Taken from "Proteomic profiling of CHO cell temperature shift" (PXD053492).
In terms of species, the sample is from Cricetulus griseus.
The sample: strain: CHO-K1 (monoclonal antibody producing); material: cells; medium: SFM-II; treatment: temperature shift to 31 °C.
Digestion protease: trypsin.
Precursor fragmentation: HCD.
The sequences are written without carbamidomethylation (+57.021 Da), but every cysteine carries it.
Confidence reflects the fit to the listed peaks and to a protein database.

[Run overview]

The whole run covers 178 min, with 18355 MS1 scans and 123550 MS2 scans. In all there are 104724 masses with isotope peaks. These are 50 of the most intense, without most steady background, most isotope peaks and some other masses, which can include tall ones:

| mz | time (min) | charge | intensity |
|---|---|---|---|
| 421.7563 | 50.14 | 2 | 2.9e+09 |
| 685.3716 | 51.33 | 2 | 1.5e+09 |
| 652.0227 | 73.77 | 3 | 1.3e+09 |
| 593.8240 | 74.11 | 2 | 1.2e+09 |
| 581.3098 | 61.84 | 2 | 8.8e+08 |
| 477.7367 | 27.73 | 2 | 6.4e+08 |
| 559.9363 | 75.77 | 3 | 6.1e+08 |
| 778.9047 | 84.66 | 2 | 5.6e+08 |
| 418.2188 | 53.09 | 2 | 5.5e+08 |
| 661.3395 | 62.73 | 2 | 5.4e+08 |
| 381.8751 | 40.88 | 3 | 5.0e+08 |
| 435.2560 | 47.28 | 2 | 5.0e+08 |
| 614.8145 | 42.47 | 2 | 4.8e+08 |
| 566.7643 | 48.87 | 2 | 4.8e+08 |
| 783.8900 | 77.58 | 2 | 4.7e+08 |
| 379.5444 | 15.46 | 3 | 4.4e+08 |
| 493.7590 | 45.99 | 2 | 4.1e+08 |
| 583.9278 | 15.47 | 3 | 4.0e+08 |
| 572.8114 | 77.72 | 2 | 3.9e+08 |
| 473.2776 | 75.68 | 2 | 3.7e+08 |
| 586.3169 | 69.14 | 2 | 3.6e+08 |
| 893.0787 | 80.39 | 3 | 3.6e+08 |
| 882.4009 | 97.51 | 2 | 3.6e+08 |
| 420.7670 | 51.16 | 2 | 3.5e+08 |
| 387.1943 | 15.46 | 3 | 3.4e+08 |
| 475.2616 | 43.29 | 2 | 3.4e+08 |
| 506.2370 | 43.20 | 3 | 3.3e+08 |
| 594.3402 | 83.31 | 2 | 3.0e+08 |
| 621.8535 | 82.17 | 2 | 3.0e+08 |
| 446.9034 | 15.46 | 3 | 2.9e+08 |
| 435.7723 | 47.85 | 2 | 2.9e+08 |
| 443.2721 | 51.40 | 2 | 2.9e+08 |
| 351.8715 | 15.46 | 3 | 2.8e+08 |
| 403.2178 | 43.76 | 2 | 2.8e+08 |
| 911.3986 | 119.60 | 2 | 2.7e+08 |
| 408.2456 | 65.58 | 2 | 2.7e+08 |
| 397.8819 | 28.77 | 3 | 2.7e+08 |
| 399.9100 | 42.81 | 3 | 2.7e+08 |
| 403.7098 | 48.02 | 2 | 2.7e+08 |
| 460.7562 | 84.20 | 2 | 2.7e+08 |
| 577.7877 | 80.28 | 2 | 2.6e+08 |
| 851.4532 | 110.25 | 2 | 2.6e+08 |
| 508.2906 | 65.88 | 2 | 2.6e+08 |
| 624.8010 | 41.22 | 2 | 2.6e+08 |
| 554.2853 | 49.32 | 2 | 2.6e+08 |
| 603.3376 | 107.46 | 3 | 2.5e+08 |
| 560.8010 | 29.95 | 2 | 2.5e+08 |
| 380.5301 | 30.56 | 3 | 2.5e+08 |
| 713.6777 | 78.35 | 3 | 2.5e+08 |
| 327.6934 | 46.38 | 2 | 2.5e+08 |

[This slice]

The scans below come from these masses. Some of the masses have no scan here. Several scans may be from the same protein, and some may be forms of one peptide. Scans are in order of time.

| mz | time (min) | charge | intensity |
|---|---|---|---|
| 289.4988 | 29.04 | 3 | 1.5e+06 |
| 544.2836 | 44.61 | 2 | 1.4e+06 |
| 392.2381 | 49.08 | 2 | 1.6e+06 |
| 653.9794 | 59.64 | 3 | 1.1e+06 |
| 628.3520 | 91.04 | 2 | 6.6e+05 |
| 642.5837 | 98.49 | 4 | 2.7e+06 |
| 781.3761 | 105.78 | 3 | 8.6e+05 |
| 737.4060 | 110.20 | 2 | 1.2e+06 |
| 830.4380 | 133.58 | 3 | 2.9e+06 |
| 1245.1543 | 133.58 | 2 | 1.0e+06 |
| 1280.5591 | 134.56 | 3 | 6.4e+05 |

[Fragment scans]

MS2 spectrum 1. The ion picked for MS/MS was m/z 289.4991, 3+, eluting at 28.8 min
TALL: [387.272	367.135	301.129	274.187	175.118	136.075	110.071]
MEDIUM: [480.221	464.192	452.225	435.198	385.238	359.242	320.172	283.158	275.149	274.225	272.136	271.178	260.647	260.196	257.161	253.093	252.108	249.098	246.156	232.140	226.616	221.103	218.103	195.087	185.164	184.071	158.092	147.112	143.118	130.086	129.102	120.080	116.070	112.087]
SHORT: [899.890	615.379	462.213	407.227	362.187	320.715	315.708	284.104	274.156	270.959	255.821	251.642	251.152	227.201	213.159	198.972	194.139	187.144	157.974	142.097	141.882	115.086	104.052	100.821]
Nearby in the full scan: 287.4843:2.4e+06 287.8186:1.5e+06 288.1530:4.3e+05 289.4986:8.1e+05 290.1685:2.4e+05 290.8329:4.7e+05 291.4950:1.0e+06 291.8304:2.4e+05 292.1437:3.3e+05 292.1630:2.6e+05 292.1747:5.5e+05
Proposed peptide: GGHDILVR (0.99)
Protein: Coatomer subunit gamma (Copg1, G3HID3)
Explained peaks: 110.071 is H immonium, 112.087 is R-NH3 immonium, 158.092 is y1-NH3+, 175.118 is y1+, 184.071 is b4++, 185.164 is int(LV-CO), 194.139 is y3++, 195.087 is int(GH), 213.159 is int(LV), 252.108 is b3+, 253.093 is int(HD), 257.161 is y2-NH3+, 274.187 is y2+, 367.135 is b4+, 387.272 is y3+, 452.225 is a5+, 462.213 is b5-H2O+, 480.221 is b5+, 615.379 is y5+

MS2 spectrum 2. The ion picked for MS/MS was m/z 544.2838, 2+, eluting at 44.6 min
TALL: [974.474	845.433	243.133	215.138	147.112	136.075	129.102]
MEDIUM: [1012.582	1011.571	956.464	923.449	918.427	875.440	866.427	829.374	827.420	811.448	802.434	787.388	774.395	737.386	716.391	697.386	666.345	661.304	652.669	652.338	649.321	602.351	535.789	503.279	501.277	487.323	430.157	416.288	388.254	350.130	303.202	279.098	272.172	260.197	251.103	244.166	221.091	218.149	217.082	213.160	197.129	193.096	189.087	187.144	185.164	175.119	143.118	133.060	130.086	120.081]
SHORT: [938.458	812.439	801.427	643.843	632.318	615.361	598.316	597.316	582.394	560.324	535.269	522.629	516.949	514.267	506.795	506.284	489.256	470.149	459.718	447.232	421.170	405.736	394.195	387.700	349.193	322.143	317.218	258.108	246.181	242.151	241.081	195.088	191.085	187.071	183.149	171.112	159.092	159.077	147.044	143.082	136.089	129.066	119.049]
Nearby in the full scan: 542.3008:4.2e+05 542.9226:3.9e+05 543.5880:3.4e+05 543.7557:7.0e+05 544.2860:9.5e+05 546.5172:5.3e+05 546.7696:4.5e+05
Proposed peptide: LEENDAIGVK (0.99)
Protein: Isopentenyl-diphosphate Delta-isomerase 1 (Idi1, G3GR90)
Explained peaks: 129.102 is y1-H2O+, 130.086 is y1-NH3+, 147.112 is y1+, 215.138 is a2+, 242.151 is int(AIG), 243.133 is b2+, 244.166 is y5++, 246.181 is y2+, 303.202 is y3+, 416.288 is y4+, 430.157 is int(ENDA), 487.323 is y5+, 602.351 is y6+, 716.391 is y7+, 827.420 is y8-H2O+, 845.433 is y8+, 923.449 is b9-H2O+, 956.464 is y9-H2O+, 974.474 is y9+

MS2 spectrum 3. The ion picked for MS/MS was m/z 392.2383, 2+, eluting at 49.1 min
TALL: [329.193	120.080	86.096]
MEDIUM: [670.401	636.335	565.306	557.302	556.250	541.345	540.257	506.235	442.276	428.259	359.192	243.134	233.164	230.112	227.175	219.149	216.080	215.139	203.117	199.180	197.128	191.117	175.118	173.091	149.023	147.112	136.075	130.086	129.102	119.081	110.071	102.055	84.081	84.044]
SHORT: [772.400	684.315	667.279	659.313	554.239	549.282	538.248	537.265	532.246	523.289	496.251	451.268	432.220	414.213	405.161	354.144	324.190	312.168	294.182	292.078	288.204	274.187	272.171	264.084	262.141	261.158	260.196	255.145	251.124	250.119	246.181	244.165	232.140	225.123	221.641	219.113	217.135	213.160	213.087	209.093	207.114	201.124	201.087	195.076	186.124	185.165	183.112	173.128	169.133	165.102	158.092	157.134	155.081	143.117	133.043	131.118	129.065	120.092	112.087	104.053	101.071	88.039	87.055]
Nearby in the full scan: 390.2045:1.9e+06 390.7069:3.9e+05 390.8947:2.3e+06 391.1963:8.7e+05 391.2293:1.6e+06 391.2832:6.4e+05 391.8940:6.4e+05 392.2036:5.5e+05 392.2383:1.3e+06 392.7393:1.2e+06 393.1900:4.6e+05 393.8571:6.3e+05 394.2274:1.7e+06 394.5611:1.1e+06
Proposed peptide: EIVIGPR (0.98)
Protein: Chitinase domain-containing protein 1 (H671_3g9873, A0A061IEN5)
Explained peaks: 84.044 is E-H2O immonium, 86.096 is L/I immonium, 102.055 is a1+, 112.087 is R-NH3 immonium, 158.092 is y1-NH3+, 175.118 is y1+, 215.139 is a2+, 221.641 is y4++, 225.123 is b2-H2O+, 243.134 is b2+, 255.145 is y2-NH3+, 272.171 is y2+, 312.168 is y3-NH3+, 324.190 is b3-H2O+, 329.193 is y3+, 442.276 is y4+, 541.345 is y5+
Another precursor seems to contribute: LCMLYHPDK, 3+, precursor 392.85. Ions: 147.112 is y1+, 262.141 is y2+, 359.192 is y3+, 405.161 is b3+, 496.251 is y4+, 659.313 is y5+, 772.400 is y6+

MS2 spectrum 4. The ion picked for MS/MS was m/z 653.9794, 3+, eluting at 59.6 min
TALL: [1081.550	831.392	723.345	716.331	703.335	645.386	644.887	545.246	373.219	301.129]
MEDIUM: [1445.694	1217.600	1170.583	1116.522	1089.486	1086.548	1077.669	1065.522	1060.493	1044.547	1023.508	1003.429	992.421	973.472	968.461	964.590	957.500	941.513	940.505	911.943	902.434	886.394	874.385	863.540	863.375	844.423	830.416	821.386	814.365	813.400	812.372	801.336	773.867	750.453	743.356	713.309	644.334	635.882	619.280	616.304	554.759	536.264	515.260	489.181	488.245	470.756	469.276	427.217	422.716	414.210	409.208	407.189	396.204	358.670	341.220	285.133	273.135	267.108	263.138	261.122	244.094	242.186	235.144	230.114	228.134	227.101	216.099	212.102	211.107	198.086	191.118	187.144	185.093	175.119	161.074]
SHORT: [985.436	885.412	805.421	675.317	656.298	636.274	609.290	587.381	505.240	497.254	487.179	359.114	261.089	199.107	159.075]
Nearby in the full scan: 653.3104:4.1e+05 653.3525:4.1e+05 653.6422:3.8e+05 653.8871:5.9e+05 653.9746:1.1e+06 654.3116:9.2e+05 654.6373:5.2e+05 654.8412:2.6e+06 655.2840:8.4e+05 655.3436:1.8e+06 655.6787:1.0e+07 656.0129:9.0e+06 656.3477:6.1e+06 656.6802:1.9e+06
Proposed peptide: HYITPMMELKPNAGSDR (0.99)
Protein: Ran-specific GTPase-activating protein (H671_4g12087, A0A061I7C8)
Explained peaks: 175.119 is y1+, 198.086 is int(AGS-H2O), 216.099 is int(AGS), 273.135 is a2+, 301.129 is b2+, 358.670 is y7++, 396.204 is b3-H2O+, 414.210 is b3+, 422.716 is y8++, 489.181 is int(PMME), 497.254 is b4-H2O+, 505.240 is y5+, 515.260 is b4+, 609.290 is y11++, 619.280 is y6+, 716.331 is y7+, 723.345 is y13++, 743.356 is b6+, 773.867 is y14++, 830.416 is y15++, 844.423 is y8+, 874.385 is b7+, 911.943 is y16++, 957.500 is y9+, 985.436 is b8-H2O+, 1003.429 is b8+, 1086.548 is y10+, 1116.522 is b9+, 1217.600 is y11+, 1445.694 is y13+

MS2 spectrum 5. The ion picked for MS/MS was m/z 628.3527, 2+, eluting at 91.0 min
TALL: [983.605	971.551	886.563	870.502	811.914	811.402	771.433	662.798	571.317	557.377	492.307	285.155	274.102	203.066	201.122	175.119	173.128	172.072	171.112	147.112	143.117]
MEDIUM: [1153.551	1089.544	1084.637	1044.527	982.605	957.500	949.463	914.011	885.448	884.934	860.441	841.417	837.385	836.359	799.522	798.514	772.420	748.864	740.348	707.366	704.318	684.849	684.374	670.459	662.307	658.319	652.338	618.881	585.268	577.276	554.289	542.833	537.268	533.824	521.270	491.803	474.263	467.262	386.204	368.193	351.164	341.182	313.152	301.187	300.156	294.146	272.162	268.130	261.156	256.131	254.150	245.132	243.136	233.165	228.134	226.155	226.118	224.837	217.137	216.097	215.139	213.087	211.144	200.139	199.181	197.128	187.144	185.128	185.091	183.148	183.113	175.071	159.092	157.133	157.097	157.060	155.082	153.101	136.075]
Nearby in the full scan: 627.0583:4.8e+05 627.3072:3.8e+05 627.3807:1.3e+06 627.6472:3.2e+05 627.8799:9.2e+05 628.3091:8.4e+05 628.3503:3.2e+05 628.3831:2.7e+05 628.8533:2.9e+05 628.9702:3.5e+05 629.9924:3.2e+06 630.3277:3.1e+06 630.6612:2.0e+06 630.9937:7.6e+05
Proposed peptide: NGLTVSIPGLER (0.99)
Protein: Coatomer subunit gamma (Copg1, G3HID3)
Explained peaks: 172.072 is b2+, 175.119 is y1+, 254.150 is int(GLT-H2O), 268.130 is b3-NH3+, 272.162 is int(GLT), 285.155 is b3+, 300.156 is int(GLE), 368.193 is b4-H2O+, 386.204 is b4+, 467.262 is b5-H2O+, 474.263 is y4+, 533.824 is y10-H2O++, 554.289 is b6-H2O+, 571.317 is y5+, 771.433 is y7+, 870.502 is y8+, 971.551 is y9+, 1084.637 is y10+

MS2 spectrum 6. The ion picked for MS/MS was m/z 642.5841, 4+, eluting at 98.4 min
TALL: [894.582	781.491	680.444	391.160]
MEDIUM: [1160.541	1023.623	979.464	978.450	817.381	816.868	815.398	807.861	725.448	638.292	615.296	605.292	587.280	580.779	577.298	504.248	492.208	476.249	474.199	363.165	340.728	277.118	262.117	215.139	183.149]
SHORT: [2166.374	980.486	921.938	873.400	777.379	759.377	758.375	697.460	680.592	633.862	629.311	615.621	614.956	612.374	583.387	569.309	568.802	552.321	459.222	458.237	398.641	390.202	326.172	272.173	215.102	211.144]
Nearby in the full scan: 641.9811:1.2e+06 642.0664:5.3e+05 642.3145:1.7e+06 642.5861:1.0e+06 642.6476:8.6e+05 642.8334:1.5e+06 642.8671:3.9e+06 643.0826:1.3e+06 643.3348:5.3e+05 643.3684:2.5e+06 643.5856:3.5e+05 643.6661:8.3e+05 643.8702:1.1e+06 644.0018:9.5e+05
Proposed peptide: LKAELGIPLEEVDPNEMHYLTR (0.90)
Protein: Isopentenyl-diphosphate Delta-isomerase 1 (Idi1, G3GR90)
Explained peaks: 552.321 is y4+, 580.779 is y9++, 612.374 is b6+, 614.956 is y15+++, 615.296 is y15+++ isotope, 638.292 is y10++, 697.460 is a7+, 725.448 is b7+, 807.861 is y13-H2O++, 816.868 is y13++, 873.400 is y14++, 921.938 is y15++, 1160.541 is y9+

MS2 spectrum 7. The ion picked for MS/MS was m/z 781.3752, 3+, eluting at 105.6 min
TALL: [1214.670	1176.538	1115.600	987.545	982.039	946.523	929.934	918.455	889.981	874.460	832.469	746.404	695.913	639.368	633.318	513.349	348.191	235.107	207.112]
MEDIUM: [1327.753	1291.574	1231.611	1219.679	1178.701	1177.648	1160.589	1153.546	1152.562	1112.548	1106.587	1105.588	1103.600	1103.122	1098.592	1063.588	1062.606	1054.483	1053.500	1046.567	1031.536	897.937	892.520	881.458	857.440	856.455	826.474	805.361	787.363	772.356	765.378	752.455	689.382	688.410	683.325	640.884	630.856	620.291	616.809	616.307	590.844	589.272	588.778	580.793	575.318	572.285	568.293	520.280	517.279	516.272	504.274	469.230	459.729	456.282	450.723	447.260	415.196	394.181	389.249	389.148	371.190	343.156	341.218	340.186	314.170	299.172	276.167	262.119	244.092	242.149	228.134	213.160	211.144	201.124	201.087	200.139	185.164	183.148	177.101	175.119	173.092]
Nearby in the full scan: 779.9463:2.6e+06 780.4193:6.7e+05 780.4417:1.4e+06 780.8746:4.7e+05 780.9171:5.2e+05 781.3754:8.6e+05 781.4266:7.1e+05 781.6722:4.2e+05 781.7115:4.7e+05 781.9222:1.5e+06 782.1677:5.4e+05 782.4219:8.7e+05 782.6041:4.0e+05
Proposed peptide: AELGIPLEEVDPNEM[+15.9949]HYLTR (0.90)
Protein: Isopentenyl-diphosphate Delta-isomerase 1 (Idi1, G3GR90)
Explained peaks: 173.092 is a2+, 175.119 is y1+, 201.087 is b2+, 276.167 is y2+, 314.170 is b3+, 371.190 is b4+, 389.249 is y3+, 588.778 is y9++, 689.382 is y5+, 897.937 is y15-CH4SO++, 929.934 is y15++, 1112.548 is y9-CH4SO+, 1176.538 is y9+, 1291.574 is y10+
Another precursor seems to contribute: AYIVQLQIEDLTR, 2+, precursor 781.42. Ions: 235.107 is b2+, 348.191 is b3+, 447.260 is b4+, 504.274 is y4+, 575.318 is b5+, 633.318 is y5+, 746.404 is y6+, 874.460 is y7+, 987.545 is y8+, 1115.600 is y9+, 1214.670 is y10+, 1327.753 is y11+

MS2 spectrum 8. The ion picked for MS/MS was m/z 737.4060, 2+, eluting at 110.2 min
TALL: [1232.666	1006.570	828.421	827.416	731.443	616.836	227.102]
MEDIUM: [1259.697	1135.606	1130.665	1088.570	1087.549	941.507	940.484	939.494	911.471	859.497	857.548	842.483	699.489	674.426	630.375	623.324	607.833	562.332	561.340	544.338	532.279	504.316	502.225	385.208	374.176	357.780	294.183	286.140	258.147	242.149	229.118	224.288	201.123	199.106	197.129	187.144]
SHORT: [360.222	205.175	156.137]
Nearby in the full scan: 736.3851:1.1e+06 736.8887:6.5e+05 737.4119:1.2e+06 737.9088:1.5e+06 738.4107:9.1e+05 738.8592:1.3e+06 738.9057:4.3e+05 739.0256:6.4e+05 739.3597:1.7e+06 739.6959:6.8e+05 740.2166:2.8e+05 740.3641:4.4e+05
Proposed peptide: AAVPEFQGLGPLFK (0.99)
Protein: Coatomer subunit gamma (Copg1, G3HID3)
Explained peaks: 197.129 is int(VP), 199.106 is int(PE-CO), 227.102 is int(PE), 242.149 is b3+, 294.183 is y2+, 502.225 is int(PEFQ), 504.316 is y4+, 561.340 is y5+, 607.833 is y11-H2O++, 616.836 is y11++, 674.426 is y6+, 731.443 is y7+, 842.483 is y8-NH3+, 859.497 is y8+, 1006.570 is y9+, 1135.606 is y10+, 1232.666 is y11+

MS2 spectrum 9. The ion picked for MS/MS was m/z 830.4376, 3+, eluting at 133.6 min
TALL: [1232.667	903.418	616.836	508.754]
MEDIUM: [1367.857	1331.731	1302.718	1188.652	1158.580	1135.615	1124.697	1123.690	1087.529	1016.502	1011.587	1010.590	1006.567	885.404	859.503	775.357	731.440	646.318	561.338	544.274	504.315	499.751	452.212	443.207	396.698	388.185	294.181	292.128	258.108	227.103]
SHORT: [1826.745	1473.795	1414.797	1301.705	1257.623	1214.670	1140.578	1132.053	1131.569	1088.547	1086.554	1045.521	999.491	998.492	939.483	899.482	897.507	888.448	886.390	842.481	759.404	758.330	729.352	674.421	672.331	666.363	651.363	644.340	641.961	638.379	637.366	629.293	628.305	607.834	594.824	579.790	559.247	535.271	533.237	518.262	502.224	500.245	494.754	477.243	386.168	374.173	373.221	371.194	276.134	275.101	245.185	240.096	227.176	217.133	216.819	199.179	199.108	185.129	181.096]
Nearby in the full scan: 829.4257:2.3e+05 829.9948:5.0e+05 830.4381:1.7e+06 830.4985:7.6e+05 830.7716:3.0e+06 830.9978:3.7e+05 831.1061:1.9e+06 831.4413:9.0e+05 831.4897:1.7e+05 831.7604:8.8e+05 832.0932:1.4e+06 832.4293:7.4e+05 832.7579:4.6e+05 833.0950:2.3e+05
Against scan 8, the neutral mass is about 1015.49 Da heavier. Shared peaks include that scan's y5+, y6+, y7+, y8+, y9+, y10+, y11+ and y11++. Moved by the same mass: that scan's b3+ to 1257.623 (b11+ here).
Proposed peptide: QEIFQEQLAAVPEFQGLGPLFK (0.99)
Protein: Coatomer subunit gamma (Copg1, G3HID3)
Explained peaks: 185.129 is int(LA), 199.108 is int(PE-CO), 227.103 is int(PE), 240.096 is b2-H2O+, 258.108 is b2+, 276.134 is int(FQ), 294.181 is y2+, 371.194 is b3+, 374.173 is int(PEF), 386.168 is int(QEQ), 500.245 is b4-H2O+, 504.315 is y4+, 518.262 is b4+, 533.237 is int(FQEQ), 559.247 is int(PEFQG), 561.338 is y5+, 607.834 is y11-H2O++, 616.836 is y11++, 628.305 is b5-H2O+, 629.293 is b5-NH3+, 646.318 is b5+, 666.363 is y12++, 672.331 is int(PEFQGL), 674.421 is y6+, 731.440 is y7+, 758.330 is b6-NH3+, 775.357 is b6+, 842.481 is y8-NH3+, 859.503 is y8+, 885.404 is b7-H2O+, 886.390 is b7-NH3+, 903.418 is b7+, 998.492 is b8-H2O+, 999.491 is b8-NH3+, 1006.567 is y9+, 1016.502 is b8+, 1087.529 is b9+, 1135.615 is y10+, 1140.578 is b10-H2O+, 1158.580 is b10+, 1214.670 is y11-H2O+, 1232.667 is y11+, 1257.623 is b11+, 1331.731 is y12+, 1473.795 is y14+

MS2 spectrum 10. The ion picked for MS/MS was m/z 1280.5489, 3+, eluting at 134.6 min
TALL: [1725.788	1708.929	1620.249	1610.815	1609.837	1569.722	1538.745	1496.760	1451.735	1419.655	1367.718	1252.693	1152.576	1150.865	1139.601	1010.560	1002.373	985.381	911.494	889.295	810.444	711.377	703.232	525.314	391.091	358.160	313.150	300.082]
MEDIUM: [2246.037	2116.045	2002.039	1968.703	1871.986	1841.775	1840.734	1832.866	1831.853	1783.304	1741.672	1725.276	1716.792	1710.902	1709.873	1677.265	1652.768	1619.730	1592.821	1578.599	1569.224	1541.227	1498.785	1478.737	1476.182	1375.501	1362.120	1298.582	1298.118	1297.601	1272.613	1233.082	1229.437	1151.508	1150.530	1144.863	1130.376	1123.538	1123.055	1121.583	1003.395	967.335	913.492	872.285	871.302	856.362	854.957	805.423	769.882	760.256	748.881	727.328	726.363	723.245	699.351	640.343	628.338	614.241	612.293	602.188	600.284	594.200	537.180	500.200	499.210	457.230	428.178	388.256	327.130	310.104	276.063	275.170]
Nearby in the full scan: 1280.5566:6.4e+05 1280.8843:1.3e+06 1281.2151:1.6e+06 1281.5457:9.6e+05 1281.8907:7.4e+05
Proposed peptide: DCDPNTGEIDEEGYEDEYVLEDLEVTVADHIQK (0.99)
Protein: Coatomer subunit gamma (Copg1, G3HID3)
Explained peaks: 275.170 is y2+, 276.063 is b2+, 313.150 is int(PNT), 327.130 is int(DPN), 358.160 is int(EID), 388.256 is y3+, 391.091 is b3+, 428.178 is int(DPNT), 457.230 is int(VLED), 499.210 is int(PNTGE), 525.314 is y4+, 537.180 is int(YEDE), 602.188 is b5+, 612.293 is int(PNTGEI), 640.343 is y5+, 703.232 is b6+, 711.377 is y6+, 748.881 is y13++, 760.256 is b7+, 805.423 is y14++, 810.444 is y7+, 854.957 is y15++, 871.302 is b8-H2O+, 872.285 is b8-NH3+, 889.295 is b8+, 911.494 is y8+, 1002.373 is b9+, 1010.560 is y9+, 1121.583 is y10-H2O+, 1123.055 is y19++, 1139.601 is y10+, 1150.530 is y30+++, 1150.865 is y30+++ isotope, 1229.437 is b11-NH3+, 1233.082 is y21++, 1252.693 is y11+, 1297.601 is y22++, 1362.120 is y23++, 1367.718 is y12+, 1375.501 is b12+, 1419.655 is y24++, 1476.182 is y25++, 1478.737 is y13-H2O+, 1496.760 is y13+, 1569.224 is y27++, 1569.722 is y27++ isotope, 1592.821 is y14-NH3+, 1609.837 is y14+, 1619.730 is y28++, 1708.929 is y15+, 1716.792 is y30-NH3++, 1725.276 is y30++, 1725.788 is y30++ isotope, 1871.986 is y16+, 1968.703 is b17+, 2116.045 is y18+

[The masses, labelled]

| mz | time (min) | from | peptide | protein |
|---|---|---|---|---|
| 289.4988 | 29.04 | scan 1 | GGHDILVR | Copg1 |
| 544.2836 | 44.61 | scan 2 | LEENDAIGVK | Idi1 |
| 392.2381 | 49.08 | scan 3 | EIVIGPR | Chitinase domain-containing protein 1 (A0A061IEN5) |
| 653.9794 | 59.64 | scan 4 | HYITPMMELKPNAGSDR | Ran-specific GTPase-activating protein (A0A061I7C8) |
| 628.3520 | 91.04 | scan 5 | NGLTVSIPGLER | Copg1 |
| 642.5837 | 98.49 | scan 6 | LKAELGIPLEEVDPNEMHYLTR | Idi1 |
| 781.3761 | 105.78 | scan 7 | AELGIPLEEVDPNEM[+15.9949]HYLTR | Idi1 |
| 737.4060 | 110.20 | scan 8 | AAVPEFQGLGPLFK | Copg1 |
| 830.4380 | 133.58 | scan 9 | QEIFQEQLAAVPEFQGLGPLFK | Copg1 |
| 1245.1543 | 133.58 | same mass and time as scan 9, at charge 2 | QEIFQEQLAAVPEFQGLGPLFK | Copg1 |
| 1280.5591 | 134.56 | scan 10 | DCDPNTGEIDEEGYEDEYVLEDLEVTVADHIQK | Copg1 |

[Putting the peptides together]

- Scans 1, 5, 8, 9 and 10: 5 peptides of Coatomer subunit gamma (Copg1, G3HID3). These scans cover residues 549-560, 610-631, 734-766 and 836-843 of its 874 residues.
- Scans 2, 6 and 7: 3 peptides of Isopentenyl-diphosphate Delta-isomerase 1 (Idi1, G3GR90). These scans cover residues 154-163 and 170-191 of its 285 residues.